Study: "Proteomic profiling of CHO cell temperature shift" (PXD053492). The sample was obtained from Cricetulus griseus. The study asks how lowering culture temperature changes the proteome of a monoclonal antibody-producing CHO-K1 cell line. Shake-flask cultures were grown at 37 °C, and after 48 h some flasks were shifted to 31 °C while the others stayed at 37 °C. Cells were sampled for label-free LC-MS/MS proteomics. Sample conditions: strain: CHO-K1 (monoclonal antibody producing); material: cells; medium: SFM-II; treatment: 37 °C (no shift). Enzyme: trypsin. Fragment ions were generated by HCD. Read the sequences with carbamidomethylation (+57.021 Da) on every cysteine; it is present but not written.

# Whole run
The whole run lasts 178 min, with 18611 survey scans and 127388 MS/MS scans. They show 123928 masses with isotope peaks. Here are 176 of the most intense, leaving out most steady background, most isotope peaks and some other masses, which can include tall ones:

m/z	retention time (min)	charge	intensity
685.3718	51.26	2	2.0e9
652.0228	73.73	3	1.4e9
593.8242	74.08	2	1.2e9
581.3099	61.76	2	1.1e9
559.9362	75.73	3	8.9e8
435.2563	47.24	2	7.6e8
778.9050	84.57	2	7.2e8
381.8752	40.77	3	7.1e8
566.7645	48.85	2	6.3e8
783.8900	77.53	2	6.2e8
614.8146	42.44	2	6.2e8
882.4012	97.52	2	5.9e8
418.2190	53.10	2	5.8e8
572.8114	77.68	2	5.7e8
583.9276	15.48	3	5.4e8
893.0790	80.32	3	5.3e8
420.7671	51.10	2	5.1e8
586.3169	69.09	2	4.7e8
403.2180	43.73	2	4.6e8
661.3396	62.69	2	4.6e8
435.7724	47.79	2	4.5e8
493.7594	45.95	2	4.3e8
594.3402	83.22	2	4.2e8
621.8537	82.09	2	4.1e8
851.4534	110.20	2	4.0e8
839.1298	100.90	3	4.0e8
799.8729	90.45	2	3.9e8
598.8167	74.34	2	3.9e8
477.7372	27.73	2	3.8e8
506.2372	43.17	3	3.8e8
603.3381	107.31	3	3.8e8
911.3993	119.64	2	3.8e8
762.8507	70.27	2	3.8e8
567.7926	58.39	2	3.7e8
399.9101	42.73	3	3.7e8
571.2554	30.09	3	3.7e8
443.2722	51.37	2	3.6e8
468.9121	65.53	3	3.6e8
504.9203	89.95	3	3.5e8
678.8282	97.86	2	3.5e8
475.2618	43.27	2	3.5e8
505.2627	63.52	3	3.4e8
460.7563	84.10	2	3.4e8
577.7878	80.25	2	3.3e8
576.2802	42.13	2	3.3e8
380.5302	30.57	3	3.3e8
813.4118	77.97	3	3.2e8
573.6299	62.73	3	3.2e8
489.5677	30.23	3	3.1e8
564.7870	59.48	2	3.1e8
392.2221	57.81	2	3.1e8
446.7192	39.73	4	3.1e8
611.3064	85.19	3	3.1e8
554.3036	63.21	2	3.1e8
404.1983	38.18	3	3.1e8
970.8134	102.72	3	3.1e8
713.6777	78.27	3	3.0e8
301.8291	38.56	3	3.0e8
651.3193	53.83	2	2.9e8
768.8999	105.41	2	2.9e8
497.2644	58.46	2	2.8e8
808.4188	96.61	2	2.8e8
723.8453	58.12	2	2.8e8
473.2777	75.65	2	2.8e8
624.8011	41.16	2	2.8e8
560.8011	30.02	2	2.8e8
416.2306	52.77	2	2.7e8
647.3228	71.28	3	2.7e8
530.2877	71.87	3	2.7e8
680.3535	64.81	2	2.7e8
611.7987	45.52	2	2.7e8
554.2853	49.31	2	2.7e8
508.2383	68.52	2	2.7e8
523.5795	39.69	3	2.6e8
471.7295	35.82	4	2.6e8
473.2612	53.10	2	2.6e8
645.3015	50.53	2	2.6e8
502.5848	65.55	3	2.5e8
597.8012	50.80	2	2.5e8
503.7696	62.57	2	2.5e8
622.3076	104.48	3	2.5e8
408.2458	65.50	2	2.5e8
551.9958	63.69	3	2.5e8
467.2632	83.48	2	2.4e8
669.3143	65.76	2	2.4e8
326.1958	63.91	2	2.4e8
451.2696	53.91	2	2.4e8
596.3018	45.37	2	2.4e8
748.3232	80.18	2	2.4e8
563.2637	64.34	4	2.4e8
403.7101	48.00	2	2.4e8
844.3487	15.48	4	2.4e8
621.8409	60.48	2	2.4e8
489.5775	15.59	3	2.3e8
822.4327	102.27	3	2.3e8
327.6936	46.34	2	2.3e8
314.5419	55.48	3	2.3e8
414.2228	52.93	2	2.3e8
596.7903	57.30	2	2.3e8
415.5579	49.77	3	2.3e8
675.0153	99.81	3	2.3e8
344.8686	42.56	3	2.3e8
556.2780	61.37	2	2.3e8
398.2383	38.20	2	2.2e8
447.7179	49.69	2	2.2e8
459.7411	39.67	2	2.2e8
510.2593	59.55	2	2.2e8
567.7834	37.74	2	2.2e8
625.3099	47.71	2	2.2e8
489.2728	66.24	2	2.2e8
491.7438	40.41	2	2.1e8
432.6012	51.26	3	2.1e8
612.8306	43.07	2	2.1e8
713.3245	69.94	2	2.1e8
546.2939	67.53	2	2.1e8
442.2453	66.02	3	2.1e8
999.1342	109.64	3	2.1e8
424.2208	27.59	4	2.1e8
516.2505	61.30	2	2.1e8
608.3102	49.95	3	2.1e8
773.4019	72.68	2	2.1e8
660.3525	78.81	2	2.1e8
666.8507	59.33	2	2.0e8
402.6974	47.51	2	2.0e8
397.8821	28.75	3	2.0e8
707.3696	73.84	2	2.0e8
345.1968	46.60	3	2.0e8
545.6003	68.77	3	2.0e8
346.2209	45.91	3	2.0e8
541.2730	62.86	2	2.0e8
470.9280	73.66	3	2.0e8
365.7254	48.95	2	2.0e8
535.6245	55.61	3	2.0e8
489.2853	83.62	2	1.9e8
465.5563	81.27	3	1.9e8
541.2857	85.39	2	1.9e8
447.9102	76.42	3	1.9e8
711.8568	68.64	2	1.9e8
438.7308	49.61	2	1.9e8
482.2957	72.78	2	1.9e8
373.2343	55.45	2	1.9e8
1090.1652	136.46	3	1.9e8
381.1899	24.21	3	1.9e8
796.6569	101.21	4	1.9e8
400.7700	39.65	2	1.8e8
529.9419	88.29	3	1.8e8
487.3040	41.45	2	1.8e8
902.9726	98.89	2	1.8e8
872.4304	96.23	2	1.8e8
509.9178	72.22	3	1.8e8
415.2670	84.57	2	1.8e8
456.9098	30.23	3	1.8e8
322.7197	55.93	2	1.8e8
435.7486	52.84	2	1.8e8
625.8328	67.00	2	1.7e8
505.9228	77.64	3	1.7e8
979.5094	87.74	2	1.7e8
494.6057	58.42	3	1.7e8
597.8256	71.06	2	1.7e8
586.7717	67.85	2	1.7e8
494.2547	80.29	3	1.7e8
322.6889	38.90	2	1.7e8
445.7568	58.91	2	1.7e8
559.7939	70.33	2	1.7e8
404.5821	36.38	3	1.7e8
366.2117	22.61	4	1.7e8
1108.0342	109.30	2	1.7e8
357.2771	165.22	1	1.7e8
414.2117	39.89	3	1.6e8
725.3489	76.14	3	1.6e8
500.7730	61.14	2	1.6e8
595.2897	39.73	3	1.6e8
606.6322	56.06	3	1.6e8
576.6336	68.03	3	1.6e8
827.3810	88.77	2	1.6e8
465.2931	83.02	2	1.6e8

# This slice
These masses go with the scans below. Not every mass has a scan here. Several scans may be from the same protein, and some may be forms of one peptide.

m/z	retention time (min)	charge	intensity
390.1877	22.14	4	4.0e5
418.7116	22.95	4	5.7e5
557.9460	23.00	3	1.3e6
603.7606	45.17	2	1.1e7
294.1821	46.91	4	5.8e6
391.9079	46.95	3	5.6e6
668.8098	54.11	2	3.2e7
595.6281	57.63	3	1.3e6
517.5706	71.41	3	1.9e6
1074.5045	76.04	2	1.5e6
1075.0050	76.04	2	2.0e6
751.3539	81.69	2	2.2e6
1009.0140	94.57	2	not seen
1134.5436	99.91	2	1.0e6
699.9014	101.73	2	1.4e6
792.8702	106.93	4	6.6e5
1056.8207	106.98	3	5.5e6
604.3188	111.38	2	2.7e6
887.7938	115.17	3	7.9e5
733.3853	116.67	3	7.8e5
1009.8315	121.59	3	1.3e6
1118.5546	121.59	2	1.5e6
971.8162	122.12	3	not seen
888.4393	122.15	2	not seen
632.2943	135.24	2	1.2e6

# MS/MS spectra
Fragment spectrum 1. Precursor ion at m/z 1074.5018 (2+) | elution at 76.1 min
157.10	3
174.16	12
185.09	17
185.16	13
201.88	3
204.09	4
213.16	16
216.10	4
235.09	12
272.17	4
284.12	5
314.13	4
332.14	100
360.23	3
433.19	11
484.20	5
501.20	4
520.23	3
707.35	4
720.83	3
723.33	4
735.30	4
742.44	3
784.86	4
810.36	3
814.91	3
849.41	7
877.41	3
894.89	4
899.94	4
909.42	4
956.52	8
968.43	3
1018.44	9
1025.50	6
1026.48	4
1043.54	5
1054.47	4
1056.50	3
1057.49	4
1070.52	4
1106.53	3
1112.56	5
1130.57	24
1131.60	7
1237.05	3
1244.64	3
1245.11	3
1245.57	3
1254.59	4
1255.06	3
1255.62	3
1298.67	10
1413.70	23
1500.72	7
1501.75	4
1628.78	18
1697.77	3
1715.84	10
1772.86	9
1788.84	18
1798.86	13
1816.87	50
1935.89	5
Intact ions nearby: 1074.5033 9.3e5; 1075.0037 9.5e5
Call: LVFPERVDSSPADSQSTPSE
Est. probability: 0.99
Marked peaks: y2+ = 235.09 | y3+ = 332.14 | y4+ = 433.19 | y5+ = 520.23 | y7+ = 735.30 | y10+ = 1018.44 | y17++ = 894.89 | y18+ = 1935.89 | y18++ = 968.43 | b2+ = 213.16 | b3+ = 360.23 | b6+ = 742.44 | b8+ = 956.52 | b9+ = 1043.54 | b10+ = 1130.57 | b12+ = 1298.67 | b13+ = 1413.70 | b13++ = 707.35 | b14+ = 1500.72 | b15+ = 1628.78 | b15++ = 814.91 | b16+ = 1715.84 | b17+ = 1816.87 | y3-H2O+ = 314.13 | b10-H2O+ = 1112.56 | b16-H2O++ = 849.41 | b17-H2O+ = 1798.86 | b17-H2O++ = 899.94 | a2+ = 185.16 | internal-SP-CO = 157.10 | internal-SP = 185.09 | internal-SQ = 216.10 | internal-PAD = 284.12

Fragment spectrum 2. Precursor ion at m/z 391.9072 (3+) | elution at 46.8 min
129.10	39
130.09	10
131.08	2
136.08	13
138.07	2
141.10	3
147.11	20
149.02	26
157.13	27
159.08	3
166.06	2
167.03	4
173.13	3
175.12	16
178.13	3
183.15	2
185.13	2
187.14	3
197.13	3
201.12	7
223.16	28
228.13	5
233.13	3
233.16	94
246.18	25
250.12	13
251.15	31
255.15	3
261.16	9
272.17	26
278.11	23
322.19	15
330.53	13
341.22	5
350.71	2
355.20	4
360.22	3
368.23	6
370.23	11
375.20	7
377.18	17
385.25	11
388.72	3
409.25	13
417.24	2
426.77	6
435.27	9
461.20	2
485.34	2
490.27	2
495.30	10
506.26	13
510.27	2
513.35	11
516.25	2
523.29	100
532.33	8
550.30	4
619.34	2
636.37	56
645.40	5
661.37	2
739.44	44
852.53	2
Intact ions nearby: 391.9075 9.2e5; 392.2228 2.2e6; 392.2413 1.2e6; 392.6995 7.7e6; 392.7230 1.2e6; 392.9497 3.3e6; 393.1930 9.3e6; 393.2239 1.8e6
Call: ALHIPEKLPR
Est. probability: 0.99
Marked peaks: y1+ = 175.12 | y2+ = 272.17 | y3+ = 385.25 | y4+ = 513.35 | y6+ = 739.44 | y6++ = 370.23 | y7+ = 852.53 | y7++ = 426.77 | y8++ = 495.30 | y8+++ = 330.53 | b2+ = 185.13 | b3+ = 322.19 | b4+ = 435.27 | b5+ = 532.33 | b6+ = 661.37 | y2-NH3+ = 255.15 | y3-NH3+ = 368.23 | a2+ = 157.13

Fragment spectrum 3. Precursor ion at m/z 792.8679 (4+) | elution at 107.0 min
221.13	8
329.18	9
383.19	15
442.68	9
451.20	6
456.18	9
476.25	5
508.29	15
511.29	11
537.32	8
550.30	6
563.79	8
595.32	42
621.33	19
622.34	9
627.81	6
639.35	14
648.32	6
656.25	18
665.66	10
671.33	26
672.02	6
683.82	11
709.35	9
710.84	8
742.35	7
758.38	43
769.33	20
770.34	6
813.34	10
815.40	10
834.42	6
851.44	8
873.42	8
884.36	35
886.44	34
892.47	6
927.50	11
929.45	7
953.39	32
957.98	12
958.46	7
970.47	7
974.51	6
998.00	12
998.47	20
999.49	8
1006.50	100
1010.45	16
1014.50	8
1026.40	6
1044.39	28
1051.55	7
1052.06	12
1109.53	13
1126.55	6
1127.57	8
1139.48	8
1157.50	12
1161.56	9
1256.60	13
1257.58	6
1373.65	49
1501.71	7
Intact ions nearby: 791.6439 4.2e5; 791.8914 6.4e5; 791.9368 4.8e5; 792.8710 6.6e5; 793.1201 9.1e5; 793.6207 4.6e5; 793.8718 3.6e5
Call: APDQDEIDCLPGLDKQPDFQQYSGYLR
Est. probability: 0.99
Marked peaks: y4+ = 508.29 | y5+ = 595.32 | y6+ = 758.38 | y7+ = 886.44 | y8+ = 1014.50 | y9+ = 1161.56 | y11+ = 1373.65 | y12+ = 1501.71 | y13++ = 815.40 | y15++ = 929.45 | y16++ = 957.98 | y17++ = 1006.50 | y17+++ = 671.33 | b6+ = 656.25 | b7+ = 769.33 | b8+ = 884.36 | b9+ = 1044.39 | b10+ = 1157.50 | y12-H2O++ = 742.35 | y17-NH3++ = 998.00 | b9-H2O+ = 1026.40 | b10-H2O+ = 1139.48 | internal-PGLD = 383.19 | internal-PGLDK = 511.29 | internal-PGLDKQ = 639.35

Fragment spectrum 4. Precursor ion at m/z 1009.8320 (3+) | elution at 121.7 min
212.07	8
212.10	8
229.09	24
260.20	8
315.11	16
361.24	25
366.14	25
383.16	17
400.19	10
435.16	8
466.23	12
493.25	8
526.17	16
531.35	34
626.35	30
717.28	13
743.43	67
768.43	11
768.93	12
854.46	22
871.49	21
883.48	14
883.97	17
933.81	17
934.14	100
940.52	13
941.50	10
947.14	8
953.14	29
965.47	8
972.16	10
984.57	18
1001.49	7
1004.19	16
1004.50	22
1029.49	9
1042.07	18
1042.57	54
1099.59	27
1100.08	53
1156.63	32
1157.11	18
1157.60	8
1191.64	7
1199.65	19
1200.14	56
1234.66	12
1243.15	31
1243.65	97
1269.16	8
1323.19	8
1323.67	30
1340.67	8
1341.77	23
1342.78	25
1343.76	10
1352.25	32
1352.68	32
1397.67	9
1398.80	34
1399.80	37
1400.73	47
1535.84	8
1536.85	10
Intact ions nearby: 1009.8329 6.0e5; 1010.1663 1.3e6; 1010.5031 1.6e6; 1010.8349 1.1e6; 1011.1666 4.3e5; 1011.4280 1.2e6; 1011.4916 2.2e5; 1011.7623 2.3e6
Call: NGGPGCSSLDGFLTEHGPFLIQPDGITLK
Est. probability: 0.99
Marked peaks: y2+ = 260.20 | y3+ = 361.24 | y5+ = 531.35 | y7+ = 743.43 | y8+ = 871.49 | y9+ = 984.57 | y12+ = 1341.77 | y13+ = 1398.80 | y14+ = 1535.84 | y14++ = 768.43 | y16++ = 883.48 | y19++ = 1042.07 | y20++ = 1099.59 | y22++ = 1199.65 | y23++ = 1243.15 | y24++ = 1323.19 | b3+ = 229.09 | b5+ = 383.16 | y8-NH3+ = 854.46 | y23-NH3++ = 1234.66 | b3-NH3+ = 212.07 | b5-NH3+ = 366.14 | b6-NH3+ = 526.17 | internal-GGP = 212.10 | internal-PGC = 315.11 | y14++ isotope = 768.93 | y16++ isotope = 883.97 | y13+ isotope = 1399.80 | y14+ isotope = 1536.85

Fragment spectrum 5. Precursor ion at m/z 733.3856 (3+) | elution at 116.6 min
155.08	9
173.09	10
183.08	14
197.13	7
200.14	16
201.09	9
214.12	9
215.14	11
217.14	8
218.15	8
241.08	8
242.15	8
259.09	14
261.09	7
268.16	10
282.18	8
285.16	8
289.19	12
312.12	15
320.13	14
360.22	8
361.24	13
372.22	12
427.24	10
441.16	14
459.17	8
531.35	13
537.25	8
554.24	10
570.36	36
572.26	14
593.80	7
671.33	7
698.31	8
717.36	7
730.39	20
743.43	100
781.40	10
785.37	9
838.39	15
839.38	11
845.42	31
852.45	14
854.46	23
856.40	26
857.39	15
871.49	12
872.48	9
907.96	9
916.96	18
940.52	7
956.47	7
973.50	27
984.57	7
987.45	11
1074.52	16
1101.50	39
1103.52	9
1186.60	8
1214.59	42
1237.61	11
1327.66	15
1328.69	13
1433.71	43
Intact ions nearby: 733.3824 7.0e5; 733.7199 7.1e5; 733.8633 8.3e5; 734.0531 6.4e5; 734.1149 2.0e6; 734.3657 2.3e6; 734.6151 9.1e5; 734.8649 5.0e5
Against scan 4, the neutral mass is about 829.34 Da lighter. The peaks in common include scan 4's y3+, y5+, y7+, y8+ and y9+.
Call: DGFLTEHGPFLIQPDGITLK
Est. probability: 0.90
Marked peaks: y3+ = 361.24 | y5+ = 531.35 | y7+ = 743.43 | y7++ = 372.22 | y8+ = 871.49 | y9+ = 984.57 | b3+ = 320.13 | b8+ = 857.39 | b10+ = 1101.50 | b11+ = 1214.59 | b12+ = 1327.66 | y8-NH3+ = 854.46 | y8-H2O++ = 427.24 | b8-H2O+ = 839.38 | a11+ = 1186.60

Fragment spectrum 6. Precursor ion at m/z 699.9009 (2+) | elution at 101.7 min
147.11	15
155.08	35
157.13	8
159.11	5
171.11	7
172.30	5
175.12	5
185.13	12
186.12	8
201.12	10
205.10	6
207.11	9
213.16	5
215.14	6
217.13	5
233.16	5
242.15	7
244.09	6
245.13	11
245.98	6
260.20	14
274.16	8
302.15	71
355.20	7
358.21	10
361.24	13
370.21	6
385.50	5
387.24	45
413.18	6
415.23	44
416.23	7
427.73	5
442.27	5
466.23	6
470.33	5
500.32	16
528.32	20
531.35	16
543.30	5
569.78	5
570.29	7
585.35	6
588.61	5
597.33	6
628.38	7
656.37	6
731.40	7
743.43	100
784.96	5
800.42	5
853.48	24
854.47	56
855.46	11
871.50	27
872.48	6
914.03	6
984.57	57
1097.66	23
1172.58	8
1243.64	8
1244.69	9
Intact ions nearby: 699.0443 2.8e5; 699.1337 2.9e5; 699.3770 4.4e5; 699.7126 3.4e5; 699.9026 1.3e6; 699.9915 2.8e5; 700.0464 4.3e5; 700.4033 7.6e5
Compared with scan 5, the neutral mass is about 799.35 Da lighter. Recurring here: that scan's y3+, y5+, y7+, y8+ and y9+. Shifted by that mass: that scan's b10+ to 302.15 (b3+ here), b11+ to 415.23 (b4+ here), b12+ to 528.32 (b5+ here).
Call: GPFLIQPDGITLK
Est. probability: 0.99
Marked peaks: y1+ = 147.11 | y2+ = 260.20 | y3+ = 361.24 | y5+ = 531.35 | y7+ = 743.43 | y8+ = 871.50 | y9+ = 984.57 | y10+ = 1097.66 | b2+ = 155.08 | b3+ = 302.15 | b4+ = 415.23 | b5+ = 528.32 | b6+ = 656.37 | y8-H2O+ = 853.48 | y8-NH3+ = 854.47 | y8-NH3++ = 427.73 | a3+ = 274.16 | a4+ = 387.24 | a5+ = 500.32 | a6+ = 628.38 | internal-GI = 171.11 | internal-IT = 215.14 | internal-PF-CO = 217.13 | internal-IQ = 242.15 | internal-PF = 245.13 | internal-PFL = 358.21

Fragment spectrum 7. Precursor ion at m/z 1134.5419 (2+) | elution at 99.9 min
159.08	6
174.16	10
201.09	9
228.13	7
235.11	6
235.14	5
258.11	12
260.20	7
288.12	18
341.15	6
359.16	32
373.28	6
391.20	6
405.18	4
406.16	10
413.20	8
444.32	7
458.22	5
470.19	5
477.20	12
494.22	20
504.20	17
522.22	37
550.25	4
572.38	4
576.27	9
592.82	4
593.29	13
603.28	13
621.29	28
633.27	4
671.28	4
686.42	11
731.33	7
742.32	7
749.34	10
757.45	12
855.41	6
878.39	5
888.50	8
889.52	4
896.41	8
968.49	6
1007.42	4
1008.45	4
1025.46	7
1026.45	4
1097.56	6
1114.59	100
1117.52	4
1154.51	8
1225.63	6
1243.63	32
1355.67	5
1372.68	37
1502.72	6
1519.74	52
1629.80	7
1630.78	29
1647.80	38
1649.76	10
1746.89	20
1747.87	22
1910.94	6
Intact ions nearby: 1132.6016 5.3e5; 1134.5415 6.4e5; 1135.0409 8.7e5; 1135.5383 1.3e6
Call: TGEAYVQFEEPEMANQALLK
Est. probability: 0.99
Marked peaks: y2+ = 260.20 | y3+ = 373.28 | y4+ = 444.32 | y5+ = 572.38 | y6+ = 686.42 | y7+ = 757.45 | y8+ = 888.50 | y10+ = 1114.59 | y11+ = 1243.63 | y12+ = 1372.68 | y13+ = 1519.74 | y14+ = 1647.80 | y15+ = 1746.89 | b2+ = 159.08 | b3+ = 288.12 | b4+ = 359.16 | b5+ = 522.22 | b6+ = 621.29 | b7+ = 749.34 | b8+ = 896.41 | b9+ = 1025.46 | b10+ = 1154.51 | y10-NH3+ = 1097.56 | y11-H2O+ = 1225.63 | y12-NH3+ = 1355.67 | y13-NH3+ = 1502.72 | y14-H2O+ = 1629.80 | y14-NH3+ = 1630.78 | b4-H2O+ = 341.15 | b5-H2O+ = 504.20 | b6-H2O+ = 603.28 | b7-H2O+ = 731.33 | b8-H2O+ = 878.39 | a5+ = 494.22 | a6+ = 593.29 | internal-EA = 201.09 | internal-VQ = 228.13 | internal-AY = 235.11 | internal-GEA = 258.11 | internal-YVQ = 391.20 | internal-QFE = 405.18 | internal-FEE = 406.16 | internal-PEMANQ = 671.28

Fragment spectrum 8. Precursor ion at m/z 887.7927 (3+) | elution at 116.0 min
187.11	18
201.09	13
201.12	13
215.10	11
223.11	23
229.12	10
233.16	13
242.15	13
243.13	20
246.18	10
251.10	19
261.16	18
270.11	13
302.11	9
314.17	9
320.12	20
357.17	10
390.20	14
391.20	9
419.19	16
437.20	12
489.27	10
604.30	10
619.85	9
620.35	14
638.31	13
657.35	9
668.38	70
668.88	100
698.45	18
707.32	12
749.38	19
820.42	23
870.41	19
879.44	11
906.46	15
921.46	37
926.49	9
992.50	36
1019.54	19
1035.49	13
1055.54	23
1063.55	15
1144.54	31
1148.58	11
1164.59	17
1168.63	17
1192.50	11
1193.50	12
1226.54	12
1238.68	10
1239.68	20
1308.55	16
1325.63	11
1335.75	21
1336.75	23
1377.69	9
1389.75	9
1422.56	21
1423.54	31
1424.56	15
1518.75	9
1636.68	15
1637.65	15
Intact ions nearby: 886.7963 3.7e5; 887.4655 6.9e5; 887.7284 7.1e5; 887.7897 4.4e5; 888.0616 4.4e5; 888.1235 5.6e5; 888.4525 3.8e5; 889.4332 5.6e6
Call: LQQEKEWLLAEETAATASAIEAMK
Est. probability: 0.90
Marked peaks: y7+ = 749.38 | y8+ = 820.42 | y9+ = 921.46 | y10+ = 992.50 | y11+ = 1063.55 | y12+ = 1164.59 | b2+ = 242.15 | b5++ = 314.17 | b8+ = 1055.54 | b9+ = 1168.63 | b10+ = 1239.68 | b10++ = 620.35 | y13-H2O++ = 638.31 | b21-NH3++ = 1148.58

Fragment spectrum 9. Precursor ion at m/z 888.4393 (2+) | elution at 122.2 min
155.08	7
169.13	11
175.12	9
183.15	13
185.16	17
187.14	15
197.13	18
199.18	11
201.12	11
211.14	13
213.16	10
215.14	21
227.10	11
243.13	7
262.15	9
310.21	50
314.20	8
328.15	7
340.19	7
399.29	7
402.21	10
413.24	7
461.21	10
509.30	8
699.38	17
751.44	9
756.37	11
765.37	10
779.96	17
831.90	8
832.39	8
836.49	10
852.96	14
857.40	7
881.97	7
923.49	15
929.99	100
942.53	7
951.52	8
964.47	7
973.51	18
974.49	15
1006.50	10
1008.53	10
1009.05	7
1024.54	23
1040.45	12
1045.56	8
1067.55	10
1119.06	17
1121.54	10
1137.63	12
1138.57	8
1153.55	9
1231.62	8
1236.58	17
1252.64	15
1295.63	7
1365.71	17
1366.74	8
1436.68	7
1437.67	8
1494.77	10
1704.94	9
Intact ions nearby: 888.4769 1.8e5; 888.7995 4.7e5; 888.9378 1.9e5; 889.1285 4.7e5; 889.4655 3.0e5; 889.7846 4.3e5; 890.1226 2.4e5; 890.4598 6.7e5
Call: LPETVDFGSMPSLHFV
Est. probability: 0.99
Marked peaks: y3+ = 402.21 | y6+ = 699.38 | y9+ = 974.49 | y10+ = 1121.54 | y11+ = 1236.58 | y13+ = 1436.68 | y15++ = 831.90 | b2+ = 211.14 | b3+ = 340.19 | b14++ = 756.37 | a2+ = 183.15 | y13+ isotope = 1437.67

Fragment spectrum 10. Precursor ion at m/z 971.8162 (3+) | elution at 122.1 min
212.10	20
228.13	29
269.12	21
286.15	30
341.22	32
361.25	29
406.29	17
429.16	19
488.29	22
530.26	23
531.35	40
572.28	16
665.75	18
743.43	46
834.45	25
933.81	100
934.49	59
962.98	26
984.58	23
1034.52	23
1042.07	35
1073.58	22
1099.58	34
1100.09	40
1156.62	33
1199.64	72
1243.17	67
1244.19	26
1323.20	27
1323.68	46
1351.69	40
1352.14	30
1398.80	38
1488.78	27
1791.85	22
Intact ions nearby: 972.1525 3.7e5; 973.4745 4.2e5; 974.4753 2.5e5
Compared with scan 4, the neutral mass is about 114.05 Da lighter. Recurring here: that scan's y7+, y9+, y13+, y19++, y20++, y22++, y23++ and y24++. Moved by the same mass: scan 4's b5+ to 269.12 (b4+ here).
Call: GGPGCSSLDGFLTEHGPFLIQPDGITLK
Est. probability: 0.90
Marked peaks: y3+ = 361.25 | y5+ = 531.35 | y7+ = 743.43 | y9+ = 984.58 | y13+ = 1398.80 | y19++ = 1042.07 | y20++ = 1099.58 | y22++ = 1199.64 | y23++ = 1243.17 | y24++ = 1323.20 | y25++ = 1351.69 | y26+++ = 933.81 | b3+ = 212.10 | b4+ = 269.12 | b5+ = 429.16

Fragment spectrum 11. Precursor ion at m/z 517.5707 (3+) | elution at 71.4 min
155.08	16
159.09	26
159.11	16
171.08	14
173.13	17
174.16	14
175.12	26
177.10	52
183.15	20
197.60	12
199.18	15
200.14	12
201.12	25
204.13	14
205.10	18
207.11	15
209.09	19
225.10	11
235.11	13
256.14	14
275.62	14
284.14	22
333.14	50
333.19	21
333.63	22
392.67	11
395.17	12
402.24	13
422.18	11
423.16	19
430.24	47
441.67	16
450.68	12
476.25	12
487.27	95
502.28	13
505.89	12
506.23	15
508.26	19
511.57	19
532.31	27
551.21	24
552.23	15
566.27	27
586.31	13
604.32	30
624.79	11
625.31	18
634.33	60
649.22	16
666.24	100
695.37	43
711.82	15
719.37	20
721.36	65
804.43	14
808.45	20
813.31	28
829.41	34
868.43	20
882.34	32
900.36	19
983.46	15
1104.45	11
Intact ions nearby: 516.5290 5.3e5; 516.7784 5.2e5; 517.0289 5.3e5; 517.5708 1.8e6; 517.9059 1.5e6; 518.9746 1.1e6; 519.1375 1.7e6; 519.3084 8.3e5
Call: QSSHQDFSFGPWK
Est. probability: 0.99
Marked peaks: y2+ = 333.19 | y3+ = 430.24 | y4+ = 487.27 | y5+ = 634.33 | y6+ = 721.36 | y7+ = 868.43 | y8+ = 983.46 | y10++ = 624.79 | y12++ = 711.82 | y3-NH3++ = 207.11 | b4-H2O+ = 422.18 | b4-NH3+ = 423.16 | b5-H2O++ = 275.62 | b6-NH3+ = 666.24 | b6-H2O++ = 333.14 | b6-NH3++ = 333.63 | b10-H2O++ = 552.23 | p-H2O+++ = 511.57 | internal-GP = 155.08 | internal-FG-CO = 177.10 | internal-FG = 205.10 | internal-SH = 225.10 | internal-FS = 235.11 | internal-PW-CO = 256.14 | internal-PW = 284.14 | imm. W = 159.09

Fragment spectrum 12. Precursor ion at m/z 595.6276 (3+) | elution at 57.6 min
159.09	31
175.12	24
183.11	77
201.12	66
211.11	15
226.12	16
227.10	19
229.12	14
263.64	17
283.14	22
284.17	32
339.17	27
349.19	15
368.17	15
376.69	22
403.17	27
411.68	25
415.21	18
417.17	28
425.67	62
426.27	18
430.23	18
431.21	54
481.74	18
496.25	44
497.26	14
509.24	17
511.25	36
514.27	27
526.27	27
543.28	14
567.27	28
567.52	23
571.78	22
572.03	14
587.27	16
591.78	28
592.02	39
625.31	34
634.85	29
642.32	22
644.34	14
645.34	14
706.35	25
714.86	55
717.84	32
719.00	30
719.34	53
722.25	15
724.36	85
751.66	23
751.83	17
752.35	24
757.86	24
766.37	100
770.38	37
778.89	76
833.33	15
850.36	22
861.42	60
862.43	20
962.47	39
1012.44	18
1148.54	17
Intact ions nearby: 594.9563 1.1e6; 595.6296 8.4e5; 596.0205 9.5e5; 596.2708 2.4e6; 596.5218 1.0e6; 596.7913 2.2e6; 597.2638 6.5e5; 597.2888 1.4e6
Call: EVQCLRDELQVMHK
Est. probability: 0.90
Marked peaks: y2+ = 284.17 | y3+ = 415.21 | y10++ = 634.85 | y11++ = 714.86 | y12++ = 778.89 | b2+ = 229.12 | y4-NH3+ = 497.26 | y5-NH3+ = 625.31 | y11-NH3++ = 706.35 | y12-NH3++ = 770.38 | b2-H2O+ = 211.11 | b3-H2O+ = 339.17 | a2+ = 201.12 | internal-VMH = 368.17 | internal-LRDE = 514.27

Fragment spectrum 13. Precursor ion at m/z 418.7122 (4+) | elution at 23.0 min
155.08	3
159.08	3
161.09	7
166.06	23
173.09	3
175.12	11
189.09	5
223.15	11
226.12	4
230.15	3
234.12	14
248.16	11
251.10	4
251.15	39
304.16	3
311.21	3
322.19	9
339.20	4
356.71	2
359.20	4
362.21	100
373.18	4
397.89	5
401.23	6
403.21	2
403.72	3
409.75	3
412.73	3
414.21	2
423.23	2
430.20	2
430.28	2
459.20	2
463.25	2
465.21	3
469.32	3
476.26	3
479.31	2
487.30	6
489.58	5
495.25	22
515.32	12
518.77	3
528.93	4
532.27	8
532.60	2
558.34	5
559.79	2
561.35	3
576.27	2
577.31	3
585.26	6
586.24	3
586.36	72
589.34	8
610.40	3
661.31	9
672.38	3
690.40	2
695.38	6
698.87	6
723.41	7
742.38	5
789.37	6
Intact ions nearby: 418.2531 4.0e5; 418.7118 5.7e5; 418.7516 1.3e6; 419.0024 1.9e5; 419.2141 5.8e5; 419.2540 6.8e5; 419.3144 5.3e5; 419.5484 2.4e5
Call: STSERPPKQEDLER
Est. probability: 0.99
Marked peaks: y1+ = 175.12 | y2+ = 304.16 | y4+ = 532.27 | y5+ = 661.31 | y6+ = 789.37 | y10+++ = 423.23 | y11++ = 698.87 | y12++ = 742.38 | y12+++ = 495.25 | y13+++ = 528.93 | b2+ = 189.09 | a2+ = 161.09 | p-H2O++++ = 414.21
Further peaks fit a co-eluting peptide: IHAGPITK, charge 2, m/z 418.75; its peaks: y2+ = 248.16 | b2+ = 251.15 | b3+ = 322.19 | b5+ = 476.26 | y5+ = 515.32 | y6+ = 586.36 | b6+ = 589.34 | y7+ = 723.41

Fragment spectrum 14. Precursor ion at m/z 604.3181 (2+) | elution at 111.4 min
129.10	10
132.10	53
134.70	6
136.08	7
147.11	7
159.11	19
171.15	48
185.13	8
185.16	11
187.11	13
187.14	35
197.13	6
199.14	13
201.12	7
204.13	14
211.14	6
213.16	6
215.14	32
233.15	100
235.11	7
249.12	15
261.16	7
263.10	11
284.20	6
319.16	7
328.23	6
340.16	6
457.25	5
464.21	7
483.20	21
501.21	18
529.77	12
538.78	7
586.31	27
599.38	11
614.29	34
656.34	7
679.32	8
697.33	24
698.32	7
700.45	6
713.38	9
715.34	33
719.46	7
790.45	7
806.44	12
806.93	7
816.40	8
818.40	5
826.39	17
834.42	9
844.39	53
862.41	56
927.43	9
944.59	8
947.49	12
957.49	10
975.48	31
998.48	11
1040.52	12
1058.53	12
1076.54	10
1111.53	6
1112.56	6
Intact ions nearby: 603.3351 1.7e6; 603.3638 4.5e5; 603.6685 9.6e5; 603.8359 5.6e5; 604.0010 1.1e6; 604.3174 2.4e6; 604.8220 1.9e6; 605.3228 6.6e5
Call: EFSHITFLTI
Est. probability: 0.99
Marked peaks: y1+ = 132.10 | y2+ = 233.15 | b4+ = 501.21 | b5+ = 614.29 | b6+ = 715.34 | b7+ = 862.41 | b8+ = 975.48 | b9+ = 1076.54 | b9++ = 538.78 | y2-H2O+ = 215.14 | b4-H2O+ = 483.20 | b6-H2O+ = 697.33 | b7-H2O+ = 844.39 | b8-H2O+ = 957.49 | b9-H2O+ = 1058.53 | b9-H2O++ = 529.77 | a2+ = 249.12 | a7+ = 834.42 | a8+ = 947.49 | internal-FS = 235.11 | internal-FL = 261.16

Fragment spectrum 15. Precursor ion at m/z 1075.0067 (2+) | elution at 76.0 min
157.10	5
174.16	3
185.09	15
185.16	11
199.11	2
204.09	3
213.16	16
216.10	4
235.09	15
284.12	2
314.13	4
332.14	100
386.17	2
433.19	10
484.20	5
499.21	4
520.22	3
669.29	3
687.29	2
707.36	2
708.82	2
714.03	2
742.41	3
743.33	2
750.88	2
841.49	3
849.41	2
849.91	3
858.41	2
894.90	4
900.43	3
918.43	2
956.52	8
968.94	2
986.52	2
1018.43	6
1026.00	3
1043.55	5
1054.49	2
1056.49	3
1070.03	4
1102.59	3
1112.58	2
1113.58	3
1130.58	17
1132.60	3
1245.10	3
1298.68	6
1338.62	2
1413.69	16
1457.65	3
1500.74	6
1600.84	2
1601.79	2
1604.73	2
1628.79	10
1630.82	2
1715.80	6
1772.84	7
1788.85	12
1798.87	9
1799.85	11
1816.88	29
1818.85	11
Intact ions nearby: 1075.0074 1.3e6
Call: LVFPERVDSSPADSQSTPSE picked at isotope +1
Est. probability: 0.99
Marked peaks: y2+ = 235.09 | y3+ = 332.14 | y4+ = 433.19 | y5+ = 520.22 | y10+ = 1018.43 | y17++ = 894.90 | b2+ = 213.16 | b6+ = 742.41 | b7+ = 841.49 | b8+ = 956.52 | b9+ = 1043.55 | b10+ = 1130.58 | b12+ = 1298.68 | b13+ = 1413.69 | b13++ = 707.36 | b14+ = 1500.74 | b14++ = 750.88 | b15+ = 1628.79 | b16+ = 1715.80 | b16++ = 858.41 | b17+ = 1816.88 | y3-H2O+ = 314.13 | b10-H2O+ = 1112.58 | b10-NH3+ = 1113.58 | b16-H2O++ = 849.41 | b16-NH3++ = 849.91 | b17-H2O+ = 1798.87 | b17-NH3+ = 1799.85 | b17-NH3++ = 900.43 | a2+ = 185.16 | a10+ = 1102.59 | internal-SP-CO = 157.10 | internal-SP = 185.09 | internal-TP = 199.11 | internal-SQ = 216.10 | internal-PAD = 284.12 | internal-PADSQ = 499.21

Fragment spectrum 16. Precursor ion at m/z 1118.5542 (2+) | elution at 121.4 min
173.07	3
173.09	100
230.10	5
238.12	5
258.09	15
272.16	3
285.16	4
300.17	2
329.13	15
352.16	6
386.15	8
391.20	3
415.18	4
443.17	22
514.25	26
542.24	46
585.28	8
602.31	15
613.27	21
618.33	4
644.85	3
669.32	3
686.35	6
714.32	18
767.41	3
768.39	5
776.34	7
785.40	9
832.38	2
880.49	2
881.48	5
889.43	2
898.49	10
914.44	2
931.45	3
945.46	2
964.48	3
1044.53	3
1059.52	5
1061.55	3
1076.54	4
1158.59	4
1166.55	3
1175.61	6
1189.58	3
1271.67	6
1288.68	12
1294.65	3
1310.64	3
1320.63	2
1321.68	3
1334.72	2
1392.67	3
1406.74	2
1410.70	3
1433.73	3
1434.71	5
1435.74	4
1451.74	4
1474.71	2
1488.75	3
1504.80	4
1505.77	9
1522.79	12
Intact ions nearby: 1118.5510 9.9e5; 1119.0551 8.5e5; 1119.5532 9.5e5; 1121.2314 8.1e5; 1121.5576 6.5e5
Call: IVSNSGLNIYNLYAPCAGGVPG
Est. probability: 0.90
Marked peaks: y2+ = 173.09 | y3+ = 272.16 | y8+ = 714.32 | b8+ = 785.40 | b9+ = 898.49 | b10+ = 1061.55 | b11+ = 1175.61 | b12+ = 1288.68 | b13+ = 1451.74 | b14+ = 1522.79 | b8-H2O+ = 767.41 | b8-NH3+ = 768.39 | b9-H2O+ = 880.49 | b9-NH3+ = 881.48 | b10-NH3+ = 1044.53 | b11-NH3+ = 1158.59 | b12-NH3+ = 1271.67 | b13-H2O+ = 1433.73 | b13-NH3+ = 1434.71 | b14-H2O+ = 1504.80 | b14-NH3+ = 1505.77 | internal-PC-CO = 230.10 | internal-PC = 258.09 | internal-GLN = 285.16 | internal-APC = 329.13 | internal-PCAG = 386.15 | internal-NIY = 391.20 | internal-PCAGG = 443.17 | internal-PCAGGV = 542.24

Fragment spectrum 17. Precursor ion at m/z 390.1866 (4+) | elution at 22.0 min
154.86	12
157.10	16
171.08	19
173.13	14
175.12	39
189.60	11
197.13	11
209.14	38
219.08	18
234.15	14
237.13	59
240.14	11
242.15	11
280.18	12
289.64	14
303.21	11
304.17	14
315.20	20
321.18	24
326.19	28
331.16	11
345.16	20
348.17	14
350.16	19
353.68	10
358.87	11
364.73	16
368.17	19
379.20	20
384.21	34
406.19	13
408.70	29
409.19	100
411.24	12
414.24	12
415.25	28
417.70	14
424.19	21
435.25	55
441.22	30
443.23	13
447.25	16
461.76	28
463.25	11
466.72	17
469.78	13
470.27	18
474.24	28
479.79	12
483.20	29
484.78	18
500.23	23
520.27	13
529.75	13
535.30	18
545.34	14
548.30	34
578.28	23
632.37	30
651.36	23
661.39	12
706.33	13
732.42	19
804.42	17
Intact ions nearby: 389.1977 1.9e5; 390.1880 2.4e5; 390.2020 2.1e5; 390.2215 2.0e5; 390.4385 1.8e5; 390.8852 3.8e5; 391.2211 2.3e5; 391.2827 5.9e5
Call: HVMDQLQQHHER
Est. probability: 0.99
Marked peaks: y1+ = 175.12 | y3+ = 441.22 | y4+ = 578.28 | y4++ = 289.64 | y5+ = 706.33 | y6++ = 417.70 | y7++ = 474.24 | b2+ = 237.13 | b3+ = 368.17 | b4+ = 483.20 | y3-NH3+ = 424.19 | y5-NH3++ = 345.16 | y6-H2O++ = 408.70 | y6-NH3++ = 409.19 | b3-H2O+ = 350.16 | a2+ = 209.14
Further peaks fit a co-eluting peptide: TTVHAITATQK, charge 3, m/z 390.89; its peaks: y4+ = 447.25 | y5+ = 548.30 | y6+ = 661.39 | y7+ = 732.42

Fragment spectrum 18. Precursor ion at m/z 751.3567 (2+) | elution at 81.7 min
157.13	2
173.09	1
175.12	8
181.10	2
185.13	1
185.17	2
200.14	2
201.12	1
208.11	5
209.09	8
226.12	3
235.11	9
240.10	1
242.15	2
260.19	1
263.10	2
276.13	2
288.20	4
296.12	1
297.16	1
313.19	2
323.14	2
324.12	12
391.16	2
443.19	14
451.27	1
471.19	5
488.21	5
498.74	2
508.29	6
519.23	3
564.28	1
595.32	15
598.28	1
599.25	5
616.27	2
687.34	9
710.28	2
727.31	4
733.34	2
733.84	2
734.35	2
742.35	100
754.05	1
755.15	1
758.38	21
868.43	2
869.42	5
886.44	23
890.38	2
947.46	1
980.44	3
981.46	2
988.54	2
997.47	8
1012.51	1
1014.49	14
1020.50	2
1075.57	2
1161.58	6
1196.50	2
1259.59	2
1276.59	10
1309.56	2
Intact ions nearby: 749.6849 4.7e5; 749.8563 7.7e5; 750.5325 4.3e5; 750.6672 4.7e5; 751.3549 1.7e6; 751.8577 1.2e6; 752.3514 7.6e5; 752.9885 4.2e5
Compared with scan 3, this peptide measures about 1666.74 Da lighter. The peaks in common include that scan's y4+, y5+, y6+, y7+, y8+ and y9+.
Call: QPDFQQYSGYLR
Est. probability: 0.99
Marked peaks: y1+ = 175.12 | y2+ = 288.20 | y3+ = 451.27 | y4+ = 508.29 | y5+ = 595.32 | y6+ = 758.38 | y7+ = 886.44 | y8+ = 1014.49 | y9+ = 1161.58 | y10+ = 1276.59 | b2+ = 226.12 | b4+ = 488.21 | b5+ = 616.27 | y7-H2O+ = 868.43 | y7-NH3+ = 869.42 | y8-NH3+ = 997.47 | y8-H2O++ = 498.74 | b2-H2O+ = 208.11 | b2-NH3+ = 209.09 | b3-H2O+ = 323.14 | b3-NH3+ = 324.12 | b4-NH3+ = 471.19 | b5-NH3+ = 599.25 | b6-NH3+ = 727.31 | b10-H2O+ = 1196.50 | p-H2O++ = 742.35 | internal-DF-CO = 235.11 | internal-DF = 263.10 | internal-FQ = 276.13

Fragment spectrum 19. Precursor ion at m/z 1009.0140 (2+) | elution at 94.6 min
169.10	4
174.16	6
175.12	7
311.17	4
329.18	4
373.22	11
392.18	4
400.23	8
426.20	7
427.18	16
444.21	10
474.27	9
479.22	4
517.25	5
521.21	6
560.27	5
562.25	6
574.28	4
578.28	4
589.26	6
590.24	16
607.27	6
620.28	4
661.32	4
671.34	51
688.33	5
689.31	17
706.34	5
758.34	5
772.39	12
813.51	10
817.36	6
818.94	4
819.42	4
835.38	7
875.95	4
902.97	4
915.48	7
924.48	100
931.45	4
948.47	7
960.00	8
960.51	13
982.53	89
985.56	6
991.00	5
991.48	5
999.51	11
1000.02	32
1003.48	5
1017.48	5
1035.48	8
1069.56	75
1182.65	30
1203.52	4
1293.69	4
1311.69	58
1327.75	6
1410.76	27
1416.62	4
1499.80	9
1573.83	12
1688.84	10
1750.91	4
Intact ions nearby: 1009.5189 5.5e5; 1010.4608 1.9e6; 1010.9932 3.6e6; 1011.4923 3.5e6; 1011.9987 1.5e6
Call: QSLDYVELSPLTPSSPQR
Est. probability: 0.99
Marked peaks: y1+ = 175.12 | y3+ = 400.23 | y6+ = 671.34 | y7+ = 772.39 | y9+ = 982.53 | y10+ = 1069.56 | y11+ = 1182.65 | y12+ = 1311.69 | y13+ = 1410.76 | y14+ = 1573.83 | y15+ = 1688.84 | b3+ = 329.18 | b4+ = 444.21 | b5+ = 607.27 | b6+ = 706.34 | b7+ = 835.38 | b8+ = 948.47 | y12-H2O+ = 1293.69 | b3-H2O+ = 311.17 | b4-H2O+ = 426.20 | b4-NH3+ = 427.18 | b5-H2O+ = 589.26 | b5-NH3+ = 590.24 | b6-H2O+ = 688.33 | b6-NH3+ = 689.31 | b7-H2O+ = 817.36 | b8-NH3+ = 931.45 | b9-H2O+ = 1017.48 | p-H2O++ = 1000.02 | internal-LDY = 392.18 | internal-SLDY = 479.22

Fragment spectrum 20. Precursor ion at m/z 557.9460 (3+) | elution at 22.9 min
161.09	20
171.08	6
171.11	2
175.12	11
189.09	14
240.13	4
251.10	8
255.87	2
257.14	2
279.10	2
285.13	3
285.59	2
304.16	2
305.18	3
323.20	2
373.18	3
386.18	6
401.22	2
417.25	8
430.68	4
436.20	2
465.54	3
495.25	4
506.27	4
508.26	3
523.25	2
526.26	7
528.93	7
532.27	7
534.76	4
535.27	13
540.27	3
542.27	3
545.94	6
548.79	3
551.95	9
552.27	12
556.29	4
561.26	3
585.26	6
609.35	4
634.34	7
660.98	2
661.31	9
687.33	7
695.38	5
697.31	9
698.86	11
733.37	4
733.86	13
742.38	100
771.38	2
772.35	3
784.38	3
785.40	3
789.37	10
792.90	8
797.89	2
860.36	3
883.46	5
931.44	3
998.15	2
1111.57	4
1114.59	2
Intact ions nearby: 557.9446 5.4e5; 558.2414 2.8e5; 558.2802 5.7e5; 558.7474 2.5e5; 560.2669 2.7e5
Same neutral mass as scan 13, in a different charge state and at about the same time. Recurring here: scan 13's y2+, y4+, y5+, y6+, y11++, y12++, y12+++ and y13+++.
Call: STSERPPKQEDLER
Est. probability: 0.99
Marked peaks: y1+ = 175.12 | y2+ = 304.16 | y3+ = 417.25 | y4+ = 532.27 | y5+ = 661.31 | y6+ = 789.37 | y9+ = 1111.57 | y9++ = 556.29 | y10++ = 634.34 | y11++ = 698.86 | y12++ = 742.38 | y12+++ = 495.25 | y13++ = 792.90 | y13+++ = 528.93 | b2+ = 189.09 | b5+ = 561.26 | b8+ = 883.46 | b9++ = 506.27 | y6-NH3+ = 772.35 | y6-H2O++ = 386.18 | y12-H2O++ = 733.37 | y12-NH3++ = 733.86 | y13-NH3++ = 784.38 | b2-H2O+ = 171.08 | a2+ = 161.09 | p-H2O+++ = 551.95 | p-NH3+++ = 552.27 | internal-SER = 373.18

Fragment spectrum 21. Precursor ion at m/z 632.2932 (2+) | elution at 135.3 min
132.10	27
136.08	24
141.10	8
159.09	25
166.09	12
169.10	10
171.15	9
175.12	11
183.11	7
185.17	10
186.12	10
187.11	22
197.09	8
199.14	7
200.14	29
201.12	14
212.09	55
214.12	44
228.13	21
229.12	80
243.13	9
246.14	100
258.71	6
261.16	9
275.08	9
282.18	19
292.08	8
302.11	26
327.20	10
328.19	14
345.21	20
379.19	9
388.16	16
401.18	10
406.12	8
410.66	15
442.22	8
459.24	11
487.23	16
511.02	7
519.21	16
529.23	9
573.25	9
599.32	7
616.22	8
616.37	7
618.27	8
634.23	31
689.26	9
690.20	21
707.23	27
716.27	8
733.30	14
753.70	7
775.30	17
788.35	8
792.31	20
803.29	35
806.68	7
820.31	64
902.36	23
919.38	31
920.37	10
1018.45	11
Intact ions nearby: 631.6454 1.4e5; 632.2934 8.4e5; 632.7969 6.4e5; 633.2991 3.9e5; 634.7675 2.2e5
Call: WDMCNLVVNL
Est. probability: 0.99
Marked peaks: y1+ = 132.10 | y2+ = 246.14 | y3+ = 345.21 | b2+ = 302.11 | b5+ = 707.23 | b6+ = 820.31 | b7+ = 919.38 | b8+ = 1018.45 | y2-H2O+ = 228.13 | y2-NH3+ = 229.12 | y3-H2O+ = 327.20 | y3-NH3+ = 328.19 | b5-NH3+ = 690.20 | b6-NH3+ = 803.29 | b7-NH3+ = 902.36 | a6+ = 792.31 | internal-VV-CO = 171.15 | internal-VN-CO = 186.12 | internal-VV = 199.14 | internal-VN = 214.12 | internal-CN = 275.08 | internal-MC = 292.08 | internal-CNL = 388.16 | internal-MCN = 406.12 | internal-CNLV = 487.23 | internal-MCNL = 519.21 | imm. W = 159.09

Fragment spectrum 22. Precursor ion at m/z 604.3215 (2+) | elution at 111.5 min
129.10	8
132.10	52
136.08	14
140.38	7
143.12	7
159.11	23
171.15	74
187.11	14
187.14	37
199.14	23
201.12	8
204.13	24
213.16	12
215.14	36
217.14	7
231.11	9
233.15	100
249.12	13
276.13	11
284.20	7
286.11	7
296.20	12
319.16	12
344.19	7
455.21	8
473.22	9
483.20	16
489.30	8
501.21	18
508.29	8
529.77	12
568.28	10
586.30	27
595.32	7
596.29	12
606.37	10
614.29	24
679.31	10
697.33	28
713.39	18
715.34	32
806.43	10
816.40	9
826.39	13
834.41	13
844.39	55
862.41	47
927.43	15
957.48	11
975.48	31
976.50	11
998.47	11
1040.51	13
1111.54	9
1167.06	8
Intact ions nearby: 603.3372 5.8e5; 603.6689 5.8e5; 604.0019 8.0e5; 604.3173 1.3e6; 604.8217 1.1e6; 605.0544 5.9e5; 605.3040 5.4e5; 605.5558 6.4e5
Same precursor as scan 14 and at about the same time. Recurring here: that scan's b4+, b5+, b6+, b7+, y1+ and y2+.
Call: EFSHITFLTI
Est. probability: 0.99
Marked peaks: y1+ = 132.10 | y2+ = 233.15 | b4+ = 501.21 | b5+ = 614.29 | b6+ = 715.34 | b7+ = 862.41 | y2-H2O+ = 215.14 | b4-H2O+ = 483.20 | b5-H2O+ = 596.29 | b6-H2O+ = 697.33 | b7-H2O+ = 844.39 | b8-H2O+ = 957.48 | b9-H2O++ = 529.77 | a2+ = 249.12 | a7+ = 834.41 | p-H2O++ = 595.32

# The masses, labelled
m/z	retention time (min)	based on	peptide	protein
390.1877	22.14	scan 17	HVMDQLQQHHER	Triobp
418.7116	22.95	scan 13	STSERPPKQEDLER	Triobp
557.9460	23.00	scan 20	STSERPPKQEDLER	Triobp
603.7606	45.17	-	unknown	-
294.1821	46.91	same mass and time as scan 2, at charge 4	ALHIPEKLPR	Ctsa
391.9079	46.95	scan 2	ALHIPEKLPR	Ctsa
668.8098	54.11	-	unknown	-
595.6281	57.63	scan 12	EVQCLRDELQVMHK	Triobp
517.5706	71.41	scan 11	QSSHQDFSFGPWK	Tiprl
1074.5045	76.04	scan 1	LVFPERVDSSPADSQSTPSE	Tiprl
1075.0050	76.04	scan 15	LVFPERVDSSPADSQSTPSE picked at isotope +1	Tiprl
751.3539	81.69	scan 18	QPDFQQYSGYLR	Ctsa
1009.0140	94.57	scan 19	QSLDYVELSPLTPSSPQR	Triobp
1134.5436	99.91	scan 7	TGEAYVQFEEPEMANQALLK	Grsf1
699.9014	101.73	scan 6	GPFLIQPDGITLK	Ctsa
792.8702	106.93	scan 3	APDQDEIDCLPGLDKQPDFQQYSGYLR	Ctsa
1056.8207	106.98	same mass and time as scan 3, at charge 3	APDQDEIDCLPGLDKQPDFQQYSGYLR	Ctsa
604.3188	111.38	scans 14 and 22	EFSHITFLTI	Ctsa
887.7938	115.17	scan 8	LQQEKEWLLAEETAATASAIEAMK	Triobp
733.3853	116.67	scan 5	DGFLTEHGPFLIQPDGITLK	Ctsa
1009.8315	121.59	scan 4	NGGPGCSSLDGFLTEHGPFLIQPDGITLK	Ctsa
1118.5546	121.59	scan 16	IVSNSGLNIYNLYAPCAGGVPG	Ctsa
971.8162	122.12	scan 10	GGPGCSSLDGFLTEHGPFLIQPDGITLK	Ctsa
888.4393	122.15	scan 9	LPETVDFGSMPSLHFV	Grsf1
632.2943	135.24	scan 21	WDMCNLVVNL	Ctsa

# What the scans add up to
- Scans 1, 11 and 15: 2 peptides of TIP41-like protein (Tiprl, A0A3L7HK70). These scans cover residues 7-19 and 252-271 of its 271 residues.
- Scans 2, 3, 4, 5, 6, 10, 14, 16, 18, 21 and 22: 10 peptides of Carboxypeptidase (Ctsa, A0A8C2MCT4). These scans cover residues 42-68, 96-124, 279-300, 362-381 and 456-465 of its 493 residues.
- Scans 7 and 9: 2 peptides of G-rich sequence factor 1 (Grsf1, A0A8C2MPR8). These scans cover residues 301-320 and 399-414 of its 491 residues.
- Scans 8, 12, 13, 17, 19 and 20: 5 peptides of TRIO and F-actin binding protein (Triobp, A0A3L7I2H0). These scans cover residues 203-220, 227-240, 387-398, 403-426 and 562-575 of its 627 residues.